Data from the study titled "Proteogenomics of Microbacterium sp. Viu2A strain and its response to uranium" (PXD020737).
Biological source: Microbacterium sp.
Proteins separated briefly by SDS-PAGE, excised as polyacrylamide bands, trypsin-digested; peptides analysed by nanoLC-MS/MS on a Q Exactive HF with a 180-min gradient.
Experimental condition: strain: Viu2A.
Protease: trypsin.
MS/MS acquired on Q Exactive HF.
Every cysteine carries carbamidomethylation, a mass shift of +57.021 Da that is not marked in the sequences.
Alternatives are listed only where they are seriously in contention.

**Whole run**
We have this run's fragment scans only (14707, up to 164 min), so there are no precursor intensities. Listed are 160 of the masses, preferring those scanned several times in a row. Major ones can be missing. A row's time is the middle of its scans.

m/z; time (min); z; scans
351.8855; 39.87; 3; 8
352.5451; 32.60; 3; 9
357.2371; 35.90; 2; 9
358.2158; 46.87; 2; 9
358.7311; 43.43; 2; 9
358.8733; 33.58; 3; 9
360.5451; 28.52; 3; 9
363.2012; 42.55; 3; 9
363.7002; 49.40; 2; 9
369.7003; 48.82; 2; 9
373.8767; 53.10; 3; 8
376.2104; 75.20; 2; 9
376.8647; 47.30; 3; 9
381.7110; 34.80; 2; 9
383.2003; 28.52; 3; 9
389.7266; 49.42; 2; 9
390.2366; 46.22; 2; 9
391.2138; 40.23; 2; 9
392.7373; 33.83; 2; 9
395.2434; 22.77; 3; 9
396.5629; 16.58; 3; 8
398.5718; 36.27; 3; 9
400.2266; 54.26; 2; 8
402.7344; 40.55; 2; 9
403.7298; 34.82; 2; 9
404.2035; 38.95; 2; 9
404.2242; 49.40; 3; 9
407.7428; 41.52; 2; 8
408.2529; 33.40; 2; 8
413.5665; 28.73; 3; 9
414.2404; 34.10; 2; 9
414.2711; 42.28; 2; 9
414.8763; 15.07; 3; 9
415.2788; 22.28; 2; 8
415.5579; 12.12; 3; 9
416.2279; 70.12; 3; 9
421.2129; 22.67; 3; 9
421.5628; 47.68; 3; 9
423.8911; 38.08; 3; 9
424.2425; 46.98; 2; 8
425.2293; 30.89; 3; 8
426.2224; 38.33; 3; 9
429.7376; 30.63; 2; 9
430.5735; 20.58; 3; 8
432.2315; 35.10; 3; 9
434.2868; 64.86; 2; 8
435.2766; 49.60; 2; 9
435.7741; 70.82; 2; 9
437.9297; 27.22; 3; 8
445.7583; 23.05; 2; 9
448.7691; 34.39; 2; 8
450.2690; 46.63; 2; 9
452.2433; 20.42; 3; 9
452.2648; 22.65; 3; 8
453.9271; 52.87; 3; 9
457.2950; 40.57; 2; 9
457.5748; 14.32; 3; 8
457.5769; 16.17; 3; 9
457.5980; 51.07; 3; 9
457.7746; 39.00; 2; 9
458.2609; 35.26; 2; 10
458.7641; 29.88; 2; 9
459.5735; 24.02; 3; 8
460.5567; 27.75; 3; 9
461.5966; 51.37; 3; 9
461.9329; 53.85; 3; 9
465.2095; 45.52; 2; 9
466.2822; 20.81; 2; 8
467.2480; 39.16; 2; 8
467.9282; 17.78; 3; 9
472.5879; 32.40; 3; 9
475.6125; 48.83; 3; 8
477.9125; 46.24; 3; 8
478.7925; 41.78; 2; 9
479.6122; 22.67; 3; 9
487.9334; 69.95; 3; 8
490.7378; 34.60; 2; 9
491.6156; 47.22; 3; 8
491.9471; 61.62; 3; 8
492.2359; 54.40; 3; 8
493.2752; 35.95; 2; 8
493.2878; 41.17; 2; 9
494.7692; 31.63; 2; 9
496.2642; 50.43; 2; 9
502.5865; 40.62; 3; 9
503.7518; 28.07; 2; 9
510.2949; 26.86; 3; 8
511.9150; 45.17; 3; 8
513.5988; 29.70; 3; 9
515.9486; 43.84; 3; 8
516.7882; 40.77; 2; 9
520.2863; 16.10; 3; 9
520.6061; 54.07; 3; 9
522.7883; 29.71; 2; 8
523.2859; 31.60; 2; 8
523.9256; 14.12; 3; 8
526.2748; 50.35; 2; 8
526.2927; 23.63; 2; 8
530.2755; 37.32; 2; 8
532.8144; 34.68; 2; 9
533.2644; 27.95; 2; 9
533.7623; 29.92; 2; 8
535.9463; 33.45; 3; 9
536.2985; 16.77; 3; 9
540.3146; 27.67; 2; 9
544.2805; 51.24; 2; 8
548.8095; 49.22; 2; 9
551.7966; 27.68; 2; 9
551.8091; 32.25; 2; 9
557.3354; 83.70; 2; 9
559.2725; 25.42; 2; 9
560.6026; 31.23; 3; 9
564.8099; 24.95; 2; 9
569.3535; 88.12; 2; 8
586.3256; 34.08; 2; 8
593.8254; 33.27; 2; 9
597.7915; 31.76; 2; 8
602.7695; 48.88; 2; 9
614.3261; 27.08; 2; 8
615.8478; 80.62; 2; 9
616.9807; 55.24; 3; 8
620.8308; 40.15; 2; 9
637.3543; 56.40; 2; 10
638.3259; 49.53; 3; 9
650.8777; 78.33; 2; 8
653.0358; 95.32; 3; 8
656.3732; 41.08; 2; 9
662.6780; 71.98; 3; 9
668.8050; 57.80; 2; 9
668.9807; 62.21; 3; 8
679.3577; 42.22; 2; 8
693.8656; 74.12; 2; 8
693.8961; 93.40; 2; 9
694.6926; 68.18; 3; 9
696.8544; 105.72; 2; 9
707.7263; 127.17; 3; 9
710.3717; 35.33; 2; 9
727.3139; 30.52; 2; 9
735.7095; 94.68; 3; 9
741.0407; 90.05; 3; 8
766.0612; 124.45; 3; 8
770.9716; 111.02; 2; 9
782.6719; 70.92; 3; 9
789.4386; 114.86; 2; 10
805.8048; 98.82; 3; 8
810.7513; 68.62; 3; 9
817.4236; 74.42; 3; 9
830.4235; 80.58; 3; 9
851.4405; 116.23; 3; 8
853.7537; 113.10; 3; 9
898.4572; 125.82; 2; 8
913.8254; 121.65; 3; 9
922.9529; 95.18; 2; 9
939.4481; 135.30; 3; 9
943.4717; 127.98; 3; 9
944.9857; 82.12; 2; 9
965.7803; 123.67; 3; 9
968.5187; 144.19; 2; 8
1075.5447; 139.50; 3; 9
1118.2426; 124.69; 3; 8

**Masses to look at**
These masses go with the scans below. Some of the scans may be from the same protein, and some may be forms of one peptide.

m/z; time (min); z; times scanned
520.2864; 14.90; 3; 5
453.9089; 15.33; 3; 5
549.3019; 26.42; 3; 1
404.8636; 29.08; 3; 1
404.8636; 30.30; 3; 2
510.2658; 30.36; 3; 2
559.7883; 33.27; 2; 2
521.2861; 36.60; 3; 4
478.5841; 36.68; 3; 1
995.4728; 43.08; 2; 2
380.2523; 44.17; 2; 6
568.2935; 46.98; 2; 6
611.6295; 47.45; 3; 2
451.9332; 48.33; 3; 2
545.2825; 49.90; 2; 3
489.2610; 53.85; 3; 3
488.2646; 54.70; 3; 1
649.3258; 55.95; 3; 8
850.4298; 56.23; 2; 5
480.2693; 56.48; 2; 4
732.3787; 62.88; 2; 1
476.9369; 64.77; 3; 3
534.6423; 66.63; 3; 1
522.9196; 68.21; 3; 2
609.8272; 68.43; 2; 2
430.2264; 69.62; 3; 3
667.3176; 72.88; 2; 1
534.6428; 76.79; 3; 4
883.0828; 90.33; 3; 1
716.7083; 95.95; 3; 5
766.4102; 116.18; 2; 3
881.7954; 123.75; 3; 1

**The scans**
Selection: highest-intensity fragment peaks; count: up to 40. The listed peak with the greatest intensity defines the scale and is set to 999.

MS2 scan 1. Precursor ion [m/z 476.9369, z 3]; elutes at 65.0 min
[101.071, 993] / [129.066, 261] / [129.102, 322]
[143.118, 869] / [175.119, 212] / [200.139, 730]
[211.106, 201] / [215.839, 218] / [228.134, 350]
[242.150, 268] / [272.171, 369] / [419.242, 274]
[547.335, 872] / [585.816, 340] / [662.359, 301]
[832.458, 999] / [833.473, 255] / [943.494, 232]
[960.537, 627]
Proposed sequence: AGIQVQGLDKFPR
Probability correct: 99%
Runners-up: none
From: 2,3,4,5-tetrahydropyridine-2,6-dicarboxylate N-succinyltransferase (dapD, A0AAD3ZZT7, Microbacterium maritypicum)
Ion assignments: a2 (101.071) | b2 (129.066) | y1 (175.119) | internal QV-CO (200.139) | internal QV (228.134) | b3 (242.150) | y2 (272.171) | y3 (419.242) | y4 (547.335) | y10-NH3++ (585.816) | y5 (662.359) | y7 (832.458) | y8-NH3 (943.494) | y8 (960.537)

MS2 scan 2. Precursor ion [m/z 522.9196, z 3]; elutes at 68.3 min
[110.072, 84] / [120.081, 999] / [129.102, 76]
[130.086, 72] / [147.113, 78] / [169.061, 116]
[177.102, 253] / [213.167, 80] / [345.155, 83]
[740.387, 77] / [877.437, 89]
Proposed sequence: EGGFEGIHEYLSTK
Probability correct: 60%
Runners-up: other (40%)
From: NAD-dependent succinate-semialdehyde dehydrogenase (NMQ05_14295, A0ACD4B3R4, Microbacterium maritypicum), if the peptide is right
Ion assignments: immonium H (110.072) | immonium F (120.081) | y1-H2O (129.102) | y1-NH3 (130.086) | y1 (147.113) | b2-H2O (169.061) | y6 (740.387) | y7 (877.437)

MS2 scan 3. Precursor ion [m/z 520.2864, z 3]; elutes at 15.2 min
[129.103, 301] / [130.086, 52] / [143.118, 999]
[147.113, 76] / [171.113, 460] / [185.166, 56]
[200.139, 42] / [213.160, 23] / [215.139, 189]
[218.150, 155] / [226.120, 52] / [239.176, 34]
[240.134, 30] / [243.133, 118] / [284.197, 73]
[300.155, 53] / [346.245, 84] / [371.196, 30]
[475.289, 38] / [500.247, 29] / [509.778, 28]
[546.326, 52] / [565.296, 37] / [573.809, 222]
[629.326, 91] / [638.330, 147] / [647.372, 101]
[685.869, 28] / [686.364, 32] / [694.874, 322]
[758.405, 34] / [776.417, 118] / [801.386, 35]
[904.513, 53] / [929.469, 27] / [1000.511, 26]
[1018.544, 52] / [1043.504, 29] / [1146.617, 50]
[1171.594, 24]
Proposed sequence: AVLEGANKETAEKAK
Probability correct: 99%
Runners-up: none
From: 50S ribosomal protein L7/L12 (rplL, A0ACD4B4M9, Microbacterium maritypicum)
Ion assignments: y1-H2O (129.103) | y1-NH3 (130.086) | a2 (143.118) | y1 (147.113) | b2 (171.113) | internal VL-CO (185.166) | y2-H2O (200.139) | internal VL (213.160) | internal LE-CO (215.139) | y2 (218.150) | internal LE (243.133) | b3 (284.197) | internal LEG (300.155) | y3 (346.245) | internal LEGA (371.196) | y4 (475.289) | y9++ (509.778) | y5 (546.326) | y11-NH3++ (565.296) | y11++ (573.809) | y12-H2O++ (629.326) | y12++ (638.330) | y6 (647.372) | y13-H2O++ (685.869) | y13-NH3++ (686.364) | y13++ (694.874) | y7-H2O (758.405) | y7 (776.417) | y8 (904.513) | y9 (1018.544) | y11 (1146.617)

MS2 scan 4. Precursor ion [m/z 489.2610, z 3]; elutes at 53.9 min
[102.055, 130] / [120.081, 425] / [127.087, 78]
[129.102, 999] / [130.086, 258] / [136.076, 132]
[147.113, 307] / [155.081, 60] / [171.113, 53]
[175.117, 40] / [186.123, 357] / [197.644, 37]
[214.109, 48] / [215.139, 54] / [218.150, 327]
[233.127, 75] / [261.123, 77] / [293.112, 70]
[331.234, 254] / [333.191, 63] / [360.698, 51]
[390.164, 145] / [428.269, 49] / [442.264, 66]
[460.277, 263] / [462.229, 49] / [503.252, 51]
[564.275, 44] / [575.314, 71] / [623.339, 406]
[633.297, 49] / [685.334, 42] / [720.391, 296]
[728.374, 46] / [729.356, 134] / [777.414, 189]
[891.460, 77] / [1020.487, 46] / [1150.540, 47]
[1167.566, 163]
Proposed sequence: LGKFENGPYELAK
Probability correct: 99%
Runners-up: none
From: Pyruvate kinase (pyk, A0AAD4A091, Microbacterium maritypicum)
Ion assignments: immonium E (102.055) | immonium F (120.081) | internal GP-CO (127.087) | y1-H2O (129.102) | y1-NH3 (130.086) | immonium Y (136.076) | y1 (147.113) | internal GP (155.081) | b2 (171.113) | internal GK (186.123) | y2 (218.150) | internal PY-CO (233.127) | internal PY (261.123) | internal YE (293.112) | y3 (331.234) | internal GKF (333.191) | y6++ (360.698) | internal PYE (390.164) | b4-H2O (428.269) | y4-H2O (442.264) | y4 (460.277) | internal PYEL (503.252) | b5 (575.314) | y5 (623.339) | y6 (720.391) | b7-H2O (728.374) | b7-NH3 (729.356) | y7 (777.414) | y8 (891.460) | y10-NH3 (1150.540) | y10 (1167.566)

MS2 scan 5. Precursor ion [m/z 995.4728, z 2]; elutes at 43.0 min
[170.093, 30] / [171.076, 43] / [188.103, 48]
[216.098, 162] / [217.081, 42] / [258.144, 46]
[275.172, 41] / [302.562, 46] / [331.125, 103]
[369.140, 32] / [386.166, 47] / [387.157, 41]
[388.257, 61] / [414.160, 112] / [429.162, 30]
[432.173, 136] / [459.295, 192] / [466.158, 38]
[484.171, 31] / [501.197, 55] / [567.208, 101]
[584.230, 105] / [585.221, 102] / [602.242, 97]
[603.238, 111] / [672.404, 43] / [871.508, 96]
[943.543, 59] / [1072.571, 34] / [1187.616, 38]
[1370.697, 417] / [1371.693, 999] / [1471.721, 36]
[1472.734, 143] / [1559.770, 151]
Proposed sequence: TDNTSTPSDEAAQNVALQK
Probability correct: 99%
Runners-up: none
From: Universal stress protein (NMQ05_02110, A0ACD4B7J3, Microbacterium maritypicum)
Ion assignments: internal NT-CO (188.103) | internal NT (216.098) | b2 (217.081) | y2-NH3 (258.144) | y2 (275.172) | b3 (331.125) | y3 (388.257) | b4-H2O (414.160) | internal PSDE (429.162) | b4 (432.173) | y4 (459.295) | b5-H2O (501.197) | b6-H2O (602.242) | y6 (672.404) | y8 (871.508) | y13 (1370.697) | y14 (1471.721)

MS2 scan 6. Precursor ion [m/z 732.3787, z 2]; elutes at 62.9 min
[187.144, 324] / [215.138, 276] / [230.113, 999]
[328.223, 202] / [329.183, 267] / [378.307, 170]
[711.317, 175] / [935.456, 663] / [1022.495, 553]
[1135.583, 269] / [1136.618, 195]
Proposed sequence: TQVLSPASTADFAR
Probability correct: 90%
Runners-up: none
From: Deoxyguanosinetriphosphate triphosphohydrolase (F6W70_09465, A0AAD4A0A5, Microbacterium maritypicum)
Ion assignments: b2 (230.113) | b3 (329.183) | y9 (935.456) | y10 (1022.495) | y11 (1135.583)

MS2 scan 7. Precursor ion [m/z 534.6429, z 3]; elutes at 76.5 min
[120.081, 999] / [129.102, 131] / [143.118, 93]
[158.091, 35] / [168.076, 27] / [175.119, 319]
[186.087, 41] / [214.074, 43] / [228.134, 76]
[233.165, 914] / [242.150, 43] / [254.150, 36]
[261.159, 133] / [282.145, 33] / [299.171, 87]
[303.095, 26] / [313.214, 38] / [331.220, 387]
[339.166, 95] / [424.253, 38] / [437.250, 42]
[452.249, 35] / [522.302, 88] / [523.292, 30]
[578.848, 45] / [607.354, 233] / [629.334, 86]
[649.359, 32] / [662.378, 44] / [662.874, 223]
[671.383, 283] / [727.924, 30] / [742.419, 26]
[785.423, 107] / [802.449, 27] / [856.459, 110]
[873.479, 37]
Proposed sequence: FIQGLGLAGVTVDRR
Probability correct: 99%
Runners-up: none
From: Large ribosomal subunit protein bL20 (rplT, A0A4Y4B6B8, Microbacterium maritypicum)
Ion assignments: immonium F (120.081) | y1-NH3 (158.091) | y1 (175.119) | internal QG (186.087) | internal GLG (228.134) | a2 (233.165) | internal IQ (242.150) | b2 (261.159) | internal IQG (299.171) | y2 (331.220) | y8++ (437.250) | y10++ (522.302) | y11++ (578.848) | y12++ (607.354) | y5-NH3 (629.334) | y13-H2O++ (662.378) | y13-NH3++ (662.874) | y13++ (671.383) | y14++ (727.924) | y7-NH3 (785.423) | y7 (802.449) | y8-NH3 (856.459) | y8 (873.479)

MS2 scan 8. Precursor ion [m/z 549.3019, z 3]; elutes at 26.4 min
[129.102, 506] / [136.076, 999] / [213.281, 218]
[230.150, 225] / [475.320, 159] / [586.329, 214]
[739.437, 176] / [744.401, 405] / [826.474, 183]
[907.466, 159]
Proposed sequence: LRSTAGTGYTYVTKK
Probability correct: 90%
Runners-up: none
From: 50S ribosomal protein L33 (rpmG, A0ACD4B5S9, Microbacterium maritypicum)
Ion assignments: y1-H2O (129.102) | immonium Y (136.076) | internal TK (230.150) | y4 (475.320) | b6 (586.329) | y6 (739.437) | b8 (744.401) | b9 (907.466)

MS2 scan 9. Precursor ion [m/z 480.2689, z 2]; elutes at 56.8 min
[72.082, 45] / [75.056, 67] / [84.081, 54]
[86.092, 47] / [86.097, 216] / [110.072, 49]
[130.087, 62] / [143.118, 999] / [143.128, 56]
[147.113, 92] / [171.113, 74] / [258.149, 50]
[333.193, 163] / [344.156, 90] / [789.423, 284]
Proposed sequence: GISQQLWK
Probability correct: 99%
Runners-up: none
From: DNA repair ATPase (MLI01_19190, A0A4Y4B9R2, Microbacterium maritypicum)
Ion assignments: immonium K-NH3 (84.081) | immonium L/I (86.097) | y1-NH3 (130.087) | a2 (143.118) | y1 (147.113) | b2 (171.113) | b3 (258.149) | y2 (333.193) | internal SQQ (344.156) | y6 (789.423)

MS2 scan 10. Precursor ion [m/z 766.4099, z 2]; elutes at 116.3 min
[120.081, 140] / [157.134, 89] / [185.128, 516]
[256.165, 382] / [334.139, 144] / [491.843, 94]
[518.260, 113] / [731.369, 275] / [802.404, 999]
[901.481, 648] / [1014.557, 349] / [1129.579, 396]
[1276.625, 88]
Proposed sequence: LAAFDLVAEAENLR
Probability correct: 99%
Runners-up: none
From: DNA-directed RNA polymerase subunit beta' (rpoC, A0A4Y4B5L0, Microbacterium maritypicum)
Ion assignments: immonium F (120.081) | a2 (157.134) | b2 (185.128) | b3 (256.165) | internal AFD (334.139) | b5 (518.260) | y6 (731.369) | y7 (802.404) | y8 (901.481) | y9 (1014.557) | y10 (1129.579)

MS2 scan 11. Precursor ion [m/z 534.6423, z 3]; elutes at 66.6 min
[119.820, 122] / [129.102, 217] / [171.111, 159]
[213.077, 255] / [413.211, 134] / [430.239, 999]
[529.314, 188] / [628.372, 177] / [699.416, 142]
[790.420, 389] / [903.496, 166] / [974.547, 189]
Proposed sequence: TAAGHPAALLAVVPTGR
Probability correct: 90%
Runners-up: none
From: Transcription-repair-coupling factor (mfd, A0AAD3ZZ97, Microbacterium maritypicum)
Ion assignments: internal AV (171.111) | y4-NH3 (413.211) | y4 (430.239) | y5 (529.314) | y6 (628.372) | y7 (699.416) | b9 (790.420) | b10 (903.496) | b11 (974.547)

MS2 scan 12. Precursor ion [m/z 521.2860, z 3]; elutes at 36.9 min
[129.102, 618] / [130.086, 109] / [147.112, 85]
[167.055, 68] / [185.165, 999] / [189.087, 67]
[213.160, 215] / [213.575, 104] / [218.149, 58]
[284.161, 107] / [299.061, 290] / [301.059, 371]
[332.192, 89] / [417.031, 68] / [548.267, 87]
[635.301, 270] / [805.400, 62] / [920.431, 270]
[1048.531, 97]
Proposed sequence: IVSTLKDGISSENAK
Probability correct: 99%
Runners-up: none
From: YajQ family cyclic di-GMP-binding protein (NMQ05_14680, A0ACD4B4C5, Microbacterium maritypicum)
Ion assignments: y1-H2O (129.102) | y1-NH3 (130.086) | y1 (147.112) | a2 (185.165) | internal ST (189.087) | b2 (213.160) | y2 (218.149) | y3 (332.192) | y5 (548.267) | y6 (635.301) | y8 (805.400) | y9 (920.431) | y10 (1048.531)

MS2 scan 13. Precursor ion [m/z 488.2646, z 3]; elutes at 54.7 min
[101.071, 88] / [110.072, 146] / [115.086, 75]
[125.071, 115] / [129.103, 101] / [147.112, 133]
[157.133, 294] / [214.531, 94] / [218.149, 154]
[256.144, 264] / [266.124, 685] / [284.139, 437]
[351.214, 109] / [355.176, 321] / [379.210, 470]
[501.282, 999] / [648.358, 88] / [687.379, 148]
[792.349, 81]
Proposed sequence: AGHIPTAQSVPWAK
Probability correct: 99%
Runners-up: none
From: Sulfurtransferase (F6W70_08780, A0A4Y4B5P2, Microbacterium maritypicum)
Ion assignments: a2 (101.071) | immonium H (110.072) | y1-H2O (129.103) | y1 (147.112) | y2 (218.149) | internal PW-CO (256.144) | b3 (266.124) | internal PW (284.139) | a4 (351.214) | internal PWA (355.176) | b4 (379.210) | y4 (501.282) | y6 (687.379)

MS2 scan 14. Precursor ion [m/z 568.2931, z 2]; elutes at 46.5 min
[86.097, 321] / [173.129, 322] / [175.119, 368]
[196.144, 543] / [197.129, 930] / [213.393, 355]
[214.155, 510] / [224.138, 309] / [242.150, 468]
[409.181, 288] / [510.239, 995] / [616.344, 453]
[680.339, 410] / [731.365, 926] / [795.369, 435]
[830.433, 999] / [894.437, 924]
Proposed sequence: QLVDAVTSM(ox)R
Probability correct: 99%
Runners-up: none
From: L-glutamate gamma-semialdehyde dehydrogenase (F6W70_01005, A0AAD3ZZ11, Microbacterium maritypicum)
Ion assignments: immonium L/I (86.097) | y1 (175.119) | a2 (214.155) | b2-H2O (224.138) | b2 (242.150) | y3 (409.181) | y4 (510.239) | y6-CH4SO (616.344) | y6 (680.339) | y7-CH4SO (731.365) | y7 (795.369) | y8-CH4SO (830.433) | y8 (894.437)

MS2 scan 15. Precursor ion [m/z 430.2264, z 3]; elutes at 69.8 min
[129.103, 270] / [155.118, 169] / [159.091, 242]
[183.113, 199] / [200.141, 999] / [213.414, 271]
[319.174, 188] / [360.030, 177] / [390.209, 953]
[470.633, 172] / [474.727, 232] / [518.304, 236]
Proposed sequence: NLLDEWKASGR
Probability correct: 90%
Runners-up: none
From: DNA repair ATPase (MLI01_19190, A0A4Y4B9R2, Microbacterium maritypicum)
Ion assignments: immonium W (159.091) | a2 (200.141) | y3 (319.174) | y4 (390.209) | y8++ (474.727) | y5 (518.304)

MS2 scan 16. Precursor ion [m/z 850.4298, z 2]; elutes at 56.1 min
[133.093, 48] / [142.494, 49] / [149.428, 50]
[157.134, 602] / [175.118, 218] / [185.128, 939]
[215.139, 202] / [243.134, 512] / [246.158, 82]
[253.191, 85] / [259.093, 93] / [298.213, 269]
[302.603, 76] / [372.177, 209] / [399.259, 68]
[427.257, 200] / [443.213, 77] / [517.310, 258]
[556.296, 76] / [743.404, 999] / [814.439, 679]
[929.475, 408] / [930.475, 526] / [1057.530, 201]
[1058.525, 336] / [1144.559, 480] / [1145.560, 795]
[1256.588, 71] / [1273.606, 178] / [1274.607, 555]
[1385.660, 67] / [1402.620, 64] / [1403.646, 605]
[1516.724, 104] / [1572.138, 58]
Proposed sequence: AIIEESQDAPEGTLAR
Probability correct: 99%
Runners-up: none
From: Peptidase M13 (F6W70_01225, A0AAD3X4Q1, Microbacterium maritypicum)
Ion assignments: a2 (157.134) | y1 (175.118) | b2 (185.128) | internal TL (215.139) | internal IE (243.134) | y2 (246.158) | internal EE (259.093) | b3 (298.213) | internal IEE (372.177) | a4 (399.259) | b4 (427.257) | y5 (517.310) | b5 (556.296) | y7 (743.404) | y8 (814.439) | y9 (929.475) | y10 (1057.530) | y11 (1144.559) | y12-NH3 (1256.588) | y12 (1273.606) | y13 (1402.620)

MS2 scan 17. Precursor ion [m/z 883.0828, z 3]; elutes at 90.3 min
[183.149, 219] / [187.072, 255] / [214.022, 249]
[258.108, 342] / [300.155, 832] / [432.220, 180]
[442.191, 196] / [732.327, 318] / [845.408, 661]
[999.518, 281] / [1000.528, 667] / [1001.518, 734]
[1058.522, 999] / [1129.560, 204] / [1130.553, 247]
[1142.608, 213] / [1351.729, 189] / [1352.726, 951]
Proposed sequence: DAATTPGSYGVYTYAAGGVINADQER
Probability correct: 90%
Runners-up: none
From: Htaa domain-containing protein (F6W70_11720, A0AAD3X0I5, Microbacterium maritypicum)
Ion assignments: b2 (187.072) | b3 (258.108) | internal TTP (300.155) | y3 (432.220) | b5-H2O (442.191) | y6 (732.327) | y7 (845.408) | y10 (1058.522) | y11 (1129.560)

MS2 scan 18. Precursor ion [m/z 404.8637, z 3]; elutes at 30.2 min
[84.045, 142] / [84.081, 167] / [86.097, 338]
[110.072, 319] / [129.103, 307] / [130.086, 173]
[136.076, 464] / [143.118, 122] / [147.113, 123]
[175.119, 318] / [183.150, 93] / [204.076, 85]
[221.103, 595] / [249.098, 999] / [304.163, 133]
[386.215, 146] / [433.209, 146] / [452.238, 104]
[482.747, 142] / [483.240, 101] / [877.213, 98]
Proposed sequence: (pyro)-QHVEFREER
Probability correct: 99%
Runners-up: none
From: 50S ribosomal protein L33 (rpmG, A0ACD4B5S9, Microbacterium maritypicum)
Ion assignments: a1 (84.045) | immonium H (110.072) | y1 (175.119) | a2 (221.103) | b2 (249.098) | y2 (304.163) | y3 (433.209) | y7++ (482.747)

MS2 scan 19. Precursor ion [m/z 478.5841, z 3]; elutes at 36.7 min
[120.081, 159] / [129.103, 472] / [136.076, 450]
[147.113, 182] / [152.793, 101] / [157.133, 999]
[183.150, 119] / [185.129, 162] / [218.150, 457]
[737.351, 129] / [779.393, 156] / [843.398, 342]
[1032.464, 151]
Proposed sequence: ALVREQAGEFDAK
Probability correct: 90%
Runners-up: none
From: UDP-galactopyranose mutase (glf, A0AAD3ZZF5, Microbacterium maritypicum)
Ion assignments: immonium F (120.081) | y1-H2O (129.103) | y1 (147.113) | a2 (157.133) | b2 (185.129) | y2 (218.150) | y7 (737.351)

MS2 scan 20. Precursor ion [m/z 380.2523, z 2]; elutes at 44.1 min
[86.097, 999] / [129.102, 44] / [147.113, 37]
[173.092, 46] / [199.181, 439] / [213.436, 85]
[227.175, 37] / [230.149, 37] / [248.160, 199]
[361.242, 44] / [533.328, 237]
Proposed sequence: LLTALTK
Probability correct: 99%
Runners-up: none
From: L-glutamate gamma-semialdehyde dehydrogenase (F6W70_01005, A0AAD3ZZ11, Microbacterium maritypicum)
Ion assignments: immonium L/I (86.097) | y1-H2O (129.102) | y1 (147.113) | internal TA (173.092) | a2 (199.181) | b2 (227.175) | y2-H2O (230.149) | y2 (248.160) | y3 (361.242) | y5 (533.328)

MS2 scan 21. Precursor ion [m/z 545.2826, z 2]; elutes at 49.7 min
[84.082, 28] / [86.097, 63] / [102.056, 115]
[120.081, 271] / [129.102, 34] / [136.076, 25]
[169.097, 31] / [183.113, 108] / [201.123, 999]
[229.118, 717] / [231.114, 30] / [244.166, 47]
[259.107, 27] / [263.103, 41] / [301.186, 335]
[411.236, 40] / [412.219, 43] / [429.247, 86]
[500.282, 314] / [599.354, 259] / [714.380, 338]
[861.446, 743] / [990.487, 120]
Proposed sequence: VEFDVAQGPK
Probability correct: 99%
Runners-up: none
From: Cold-shock protein (NMQ05_00255, A0ACD4B6E2, Microbacterium maritypicum)
Ion assignments: immonium K-NH3 (84.082) | immonium E (102.056) | immonium F (120.081) | y1-H2O (129.102) | a2 (201.123) | b2 (229.118) | y2 (244.166) | internal FD (263.103) | y3 (301.186) | y4-H2O (411.236) | y4-NH3 (412.219) | y4 (429.247) | y5 (500.282) | y6 (599.354) | y7 (714.380) | y8 (861.446) | y9 (990.487)

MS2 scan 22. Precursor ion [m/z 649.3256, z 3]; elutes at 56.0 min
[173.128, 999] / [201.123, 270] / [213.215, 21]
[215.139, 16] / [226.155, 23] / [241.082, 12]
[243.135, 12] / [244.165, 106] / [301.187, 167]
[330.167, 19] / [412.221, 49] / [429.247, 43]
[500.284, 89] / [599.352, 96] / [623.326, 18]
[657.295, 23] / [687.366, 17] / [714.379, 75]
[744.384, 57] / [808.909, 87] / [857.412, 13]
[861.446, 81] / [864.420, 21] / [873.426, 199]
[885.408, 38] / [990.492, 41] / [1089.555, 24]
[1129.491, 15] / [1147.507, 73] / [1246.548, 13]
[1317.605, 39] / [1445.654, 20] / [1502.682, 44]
Compared with scan 21, this peptide measures about 856.40 Da heavier. Shared peaks include that scan's y2, y3, y4, y5, y6, y7, y8 and y9.
Proposed sequence: SLEENQRVEFDVAQGPK
Probability correct: 99%
Runners-up: none
From: Cold-shock protein (NMQ05_00255, A0ACD4B6E2, Microbacterium maritypicum)
Ion assignments: a2 (173.128) | b2 (201.123) | internal LE-CO (215.139) | y2-H2O (226.155) | internal LE (243.135) | y2 (244.165) | y3 (301.187) | b3 (330.167) | y4-NH3 (412.221) | y4 (429.247) | y5 (500.284) | y6 (599.352) | y12++ (687.366) | y7 (714.379) | y13++ (744.384) | y14++ (808.909) | b7 (857.412) | y8 (861.446) | y15-H2O++ (864.420) | y15++ (873.426) | y9 (990.492) | y10 (1089.555)

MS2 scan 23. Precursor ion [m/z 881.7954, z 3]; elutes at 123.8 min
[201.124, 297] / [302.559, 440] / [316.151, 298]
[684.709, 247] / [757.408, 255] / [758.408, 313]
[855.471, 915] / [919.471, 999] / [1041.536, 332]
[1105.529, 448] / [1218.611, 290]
Proposed sequence: TVDIGEAVGIIAAQSIGEPGTQLTM(ox)R
Probability correct: 60%
Runners-up: other (40%)
From: DNA-directed RNA polymerase subunit beta' (rpoC, A0A4Y4B5L0, Microbacterium maritypicum), if the peptide is right
Ion assignments: b2 (201.124) | b3 (316.151) | y8-CH4SO (855.471) | y8 (919.471) | y10-CH4SO (1041.536) | y10 (1105.529) | y11 (1218.611)

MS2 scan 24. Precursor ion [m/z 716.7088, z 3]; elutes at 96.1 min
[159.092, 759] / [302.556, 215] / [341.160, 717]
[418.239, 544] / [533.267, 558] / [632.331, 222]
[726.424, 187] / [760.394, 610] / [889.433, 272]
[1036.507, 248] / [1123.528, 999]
Proposed sequence: GSKVSIPGWISFEQVDTAAR
Probability correct: 90%
Runners-up: none
From: HU family DNA-binding protein (NMQ05_17290, A0ACD4B633, Microbacterium maritypicum)
Ion assignments: immonium W (159.092) | internal PGW (341.160) | y4 (418.239) | y5 (533.267) | y6 (632.331) | b8 (726.424) | y7 (760.394) | y8 (889.433) | y9 (1036.507) | y10 (1123.528)

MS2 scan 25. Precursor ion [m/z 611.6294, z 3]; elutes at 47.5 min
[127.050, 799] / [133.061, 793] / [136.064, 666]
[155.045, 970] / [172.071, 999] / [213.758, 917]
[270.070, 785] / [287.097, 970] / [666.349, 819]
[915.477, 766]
Proposed sequence: GNDQSTVDVALEADRSR
Probability correct: 60%
Runners-up: other (40%)
From: Serine--tRNA ligase (serS, A0A4Y4B7L3, Microbacterium maritypicum), if the peptide is right
Ion assignments: b2-NH3 (155.045) | b2 (172.071) | b3-NH3 (270.070) | b3 (287.097) | y12++ (666.349)

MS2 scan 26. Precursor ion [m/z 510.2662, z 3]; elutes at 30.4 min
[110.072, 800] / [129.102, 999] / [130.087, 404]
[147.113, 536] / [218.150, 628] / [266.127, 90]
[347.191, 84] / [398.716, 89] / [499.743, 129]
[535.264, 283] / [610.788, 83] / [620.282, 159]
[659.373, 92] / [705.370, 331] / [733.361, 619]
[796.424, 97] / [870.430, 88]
Proposed sequence: RYNEGIHQAIEAK
Probability correct: 99%
Runners-up: none
From: Protein translocase subunit SecA (secA, A0AAJ5V9M0, Microbacterium maritypicum)
Ion assignments: immonium H (110.072) | y1-H2O (129.102) | y1-NH3 (130.087) | y1 (147.113) | y2 (218.150) | internal HQ (266.127) | y3 (347.191) | y7++ (398.716) | b8++ (499.743) | b9++ (535.264) | b5 (620.282) | y6 (659.373) | a6 (705.370) | b6 (733.361) | y7 (796.424) | b7 (870.430)

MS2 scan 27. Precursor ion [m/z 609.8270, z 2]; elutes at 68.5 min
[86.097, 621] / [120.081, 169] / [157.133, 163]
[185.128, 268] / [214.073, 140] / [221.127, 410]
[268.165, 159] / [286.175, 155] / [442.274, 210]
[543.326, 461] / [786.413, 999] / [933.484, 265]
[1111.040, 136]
Proposed sequence: LATFGADTPLGR
Probability correct: 90%
Runners-up: none
From: NAD(P)-dependent oxidoreductase (F6W70_02500, A0A4Y4B7C3, Microbacterium maritypicum)
Ion assignments: immonium L/I (86.097) | immonium F (120.081) | a2 (157.133) | b2 (185.128) | b3-H2O (268.165) | b3 (286.175) | y4 (442.274) | y5 (543.326) | y8 (786.413) | y9 (933.484)

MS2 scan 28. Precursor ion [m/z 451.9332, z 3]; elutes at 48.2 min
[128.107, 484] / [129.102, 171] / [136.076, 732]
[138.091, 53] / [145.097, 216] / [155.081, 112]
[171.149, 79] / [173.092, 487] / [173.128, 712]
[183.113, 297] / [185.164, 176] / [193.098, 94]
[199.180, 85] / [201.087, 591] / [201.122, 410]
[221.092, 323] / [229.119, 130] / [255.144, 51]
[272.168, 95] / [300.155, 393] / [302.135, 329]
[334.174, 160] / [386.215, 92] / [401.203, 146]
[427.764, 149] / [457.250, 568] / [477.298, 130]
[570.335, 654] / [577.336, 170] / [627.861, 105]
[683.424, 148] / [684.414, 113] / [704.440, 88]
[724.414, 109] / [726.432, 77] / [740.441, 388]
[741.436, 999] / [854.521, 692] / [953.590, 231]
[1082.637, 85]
Proposed sequence: VTAEVIGNLRGPK
Probability correct: 99%
Runners-up: none
From: 50S ribosomal protein L21 (rplU, A0ACD4BAA8, Microbacterium maritypicum)
Ion assignments: y1-H2O (129.102) | a2 (173.128) | b2-H2O (183.113) | b2 (201.122) | internal AEV (300.155) | internal TAE (302.135) | b4 (401.203) | y8++ (427.764) | y9++ (477.298) | y11++ (577.336) | y12++ (627.861) | y6 (684.414) | y7-NH3 (724.414) | y7 (741.436) | y8 (854.521) | y9 (953.590) | y10 (1082.637)
Looks chimeric with: YGLLANPR/2 at m/z 452.26, with b2 (221.092) | b3 (334.174) | y3 (386.215) | y4 (457.250) | y5 (570.335) | y6 (683.424) | y7 (740.441)

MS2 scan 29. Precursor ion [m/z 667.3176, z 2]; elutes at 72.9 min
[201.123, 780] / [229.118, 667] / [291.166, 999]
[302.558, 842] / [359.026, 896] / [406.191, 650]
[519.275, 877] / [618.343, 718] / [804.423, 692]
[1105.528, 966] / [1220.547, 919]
Proposed sequence: LDGDEWVIDGSK
Probability correct: 99%
Runners-up: none
From: Acyl-CoA dehydrogenase family protein (NMQ05_09255, A0ACD4B1F0, Microbacterium maritypicum)
Ion assignments: a2 (201.123) | b2 (229.118) | y3 (291.166) | y4 (406.191) | y5 (519.275) | y6 (618.343) | y7 (804.423) | y10 (1105.528) | y11 (1220.547)

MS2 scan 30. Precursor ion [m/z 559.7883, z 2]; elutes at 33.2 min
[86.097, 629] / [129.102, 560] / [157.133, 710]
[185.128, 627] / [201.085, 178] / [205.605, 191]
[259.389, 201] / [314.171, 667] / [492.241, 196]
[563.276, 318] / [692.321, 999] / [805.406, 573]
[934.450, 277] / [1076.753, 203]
Proposed sequence: LAEIEATSER
Probability correct: 99%
Runners-up: none
From: Septation protein SepH (sepH, A0ACD4BB07, Microbacterium maritypicum)
Ion assignments: immonium L/I (86.097) | a2 (157.133) | b2 (185.128) | b3 (314.171) | y4 (492.241) | y5 (563.276) | y6 (692.321) | y7 (805.406) | y8 (934.450)

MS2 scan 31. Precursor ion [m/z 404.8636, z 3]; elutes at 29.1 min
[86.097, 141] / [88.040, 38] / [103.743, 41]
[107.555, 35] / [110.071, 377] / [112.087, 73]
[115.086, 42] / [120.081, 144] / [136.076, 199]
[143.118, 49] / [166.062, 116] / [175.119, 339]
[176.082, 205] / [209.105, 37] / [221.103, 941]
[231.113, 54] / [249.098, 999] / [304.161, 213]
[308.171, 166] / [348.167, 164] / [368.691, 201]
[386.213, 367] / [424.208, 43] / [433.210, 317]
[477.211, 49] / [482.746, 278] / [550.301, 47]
The same precursor as scan 18. Recurring here: that scan's b2, y1, y2 and y7++.
Proposed sequence: (pyro)-QHVEFREER
Probability correct: 99%
Runners-up: none
From: 50S ribosomal protein L33 (rpmG, A0ACD4B5S9, Microbacterium maritypicum)
Ion assignments: immonium H (110.071) | immonium R-NH3 (112.087) | immonium F (120.081) | y1 (175.119) | a2 (221.103) | b2 (249.098) | y2 (304.161) | b3 (348.167) | y5++ (368.691) | y6-H2O++ (424.208) | b4 (477.211) | y7++ (482.746)

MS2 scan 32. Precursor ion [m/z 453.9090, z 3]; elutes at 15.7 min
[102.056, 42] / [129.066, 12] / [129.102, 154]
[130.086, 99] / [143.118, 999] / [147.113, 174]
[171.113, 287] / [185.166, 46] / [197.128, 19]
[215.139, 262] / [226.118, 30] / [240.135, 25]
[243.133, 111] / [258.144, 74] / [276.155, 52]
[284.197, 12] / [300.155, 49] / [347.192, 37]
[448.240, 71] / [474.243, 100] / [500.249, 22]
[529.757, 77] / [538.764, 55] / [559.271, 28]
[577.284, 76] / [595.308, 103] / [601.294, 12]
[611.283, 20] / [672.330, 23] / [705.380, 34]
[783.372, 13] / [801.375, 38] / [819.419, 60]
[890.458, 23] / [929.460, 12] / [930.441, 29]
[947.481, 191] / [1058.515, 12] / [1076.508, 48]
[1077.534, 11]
Against scan 3, this peptide measures about 199.13 Da lighter. Shared peaks include scan 3's b2, b3 and y1. Shifted by that mass: scan 3's y4 to 276.155 (y2 here), y5 to 347.192 (y3 here), y6 to 448.240 (y4 here), y7 to 577.284 (y5 here), y8 to 705.380 (y6 here).
Proposed sequence: AVLEGANKETAEK
Probability correct: 99%
Runners-up: none
From: 50S ribosomal protein L7/L12 (rplL, A0ACD4B4M9, Microbacterium maritypicum)
Ion assignments: immonium E (102.056) | internal GA (129.066) | y1-H2O (129.102) | y1-NH3 (130.086) | a2 (143.118) | y1 (147.113) | b2 (171.113) | internal LE-CO (215.139) | internal LE (243.133) | y2-H2O (258.144) | y2 (276.155) | b3 (284.197) | internal LEG (300.155) | y3 (347.192) | y4 (448.240) | y9++ (474.243) | y10-H2O++ (529.757) | y10++ (538.764) | y5-H2O (559.271) | y5 (577.284) | y11++ (595.308) | y6 (705.380) | y7 (819.419) | y8 (890.458) | y9-H2O (929.460) | y9 (947.481) | y10-H2O (1058.515)

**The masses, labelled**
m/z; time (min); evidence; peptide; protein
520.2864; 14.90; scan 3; AVLEGANKETAEKAK; rplL
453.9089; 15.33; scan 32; AVLEGANKETAEK; rplL
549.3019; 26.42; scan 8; LRSTAGTGYTYVTKK; rpmG
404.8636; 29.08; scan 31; (pyro)-QHVEFREER; rpmG
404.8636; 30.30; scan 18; (pyro)-QHVEFREER; rpmG
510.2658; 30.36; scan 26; RYNEGIHQAIEAK; secA
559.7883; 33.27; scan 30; LAEIEATSER; sepH
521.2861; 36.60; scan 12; IVSTLKDGISSENAK; YajQ family cyclic di-GMP-binding protein (A0ACD4B4C5)
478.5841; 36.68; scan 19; ALVREQAGEFDAK; glf
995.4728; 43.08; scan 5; TDNTSTPSDEAAQNVALQK; Universal stress protein (A0ACD4B7J3)
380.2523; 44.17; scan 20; LLTALTK; L-glutamate gamma-semialdehyde dehydrogenase (A0AAD3ZZ11)
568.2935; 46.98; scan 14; QLVDAVTSM(ox)R; L-glutamate gamma-semialdehyde dehydrogenase (A0AAD3ZZ11)
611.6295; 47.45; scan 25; GNDQSTVDVALEADRSR (uncertain); serS, if the peptide is right
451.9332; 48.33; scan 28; VTAEVIGNLRGPK; rplU
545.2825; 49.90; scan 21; VEFDVAQGPK; Cold-shock protein (A0ACD4B6E2)
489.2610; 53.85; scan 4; LGKFENGPYELAK; pyk
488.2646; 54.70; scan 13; AGHIPTAQSVPWAK; Sulfurtransferase (A0A4Y4B5P2)
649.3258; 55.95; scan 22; SLEENQRVEFDVAQGPK; Cold-shock protein (A0ACD4B6E2)
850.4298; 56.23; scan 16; AIIEESQDAPEGTLAR; Peptidase M13 (A0AAD3X4Q1)
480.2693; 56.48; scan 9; GISQQLWK; DNA repair ATPase (A0A4Y4B9R2)
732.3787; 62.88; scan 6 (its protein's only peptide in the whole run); TQVLSPASTADFAR; Deoxyguanosinetriphosphate triphosphohydrolase (A0AAD4A0A5) (rests on one peptide)
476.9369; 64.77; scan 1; AGIQVQGLDKFPR; dapD
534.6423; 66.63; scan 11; TAAGHPAALLAVVPTGR; mfd
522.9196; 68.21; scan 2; EGGFEGIHEYLSTK (uncertain); NAD-dependent succinate-semialdehyde dehydrogenase (A0ACD4B3R4), if the peptide is right
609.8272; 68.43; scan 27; LATFGADTPLGR; NAD(P)-dependent oxidoreductase (A0A4Y4B7C3)
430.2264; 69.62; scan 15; NLLDEWKASGR; DNA repair ATPase (A0A4Y4B9R2)
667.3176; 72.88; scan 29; LDGDEWVIDGSK; Acyl-CoA dehydrogenase family protein (A0ACD4B1F0)
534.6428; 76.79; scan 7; FIQGLGLAGVTVDRR; rplT
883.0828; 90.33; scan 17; DAATTPGSYGVYTYAAGGVINADQER; Htaa domain-containing protein (A0AAD3X0I5)
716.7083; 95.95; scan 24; GSKVSIPGWISFEQVDTAAR; HU family DNA-binding protein (A0ACD4B633)
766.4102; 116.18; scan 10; LAAFDLVAEAENLR; rpoC
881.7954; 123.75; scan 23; TVDIGEAVGIIAAQSIGEPGTQLTM(ox)R (uncertain); rpoC, if the peptide is right

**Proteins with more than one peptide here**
- Scans 3 and 32: 2 peptides of 50S ribosomal protein L7/L12 (rplL, A0ACD4B4M9, Microbacterium maritypicum). These scans cover residues 100-114 of its 127 residues.
- Scans 8, 18 and 31: 2 peptides of 50S ribosomal protein L33 (rpmG, A0ACD4B5S9, Microbacterium maritypicum). These scans cover residues 14-28 and 48-56 of its 56 residues.
- Scans 9 and 15: 2 peptides of DNA repair ATPase (MLI01_19190, A0A4Y4B9R2, Microbacterium maritypicum). These scans cover residues 213-220 and 274-284 of its 450 residues.
- Scans 14 and 20: 2 peptides of L-glutamate gamma-semialdehyde dehydrogenase (F6W70_01005, A0AAD3ZZ11, Microbacterium maritypicum). These scans cover residues 778-787 and 809-815 of its 1156 residues.
- Scans 21 and 22: 2 peptides of Cold-shock protein (NMQ05_00255, A0ACD4B6E2, Microbacterium maritypicum). These scans cover residues 42-58 of its 68 residues.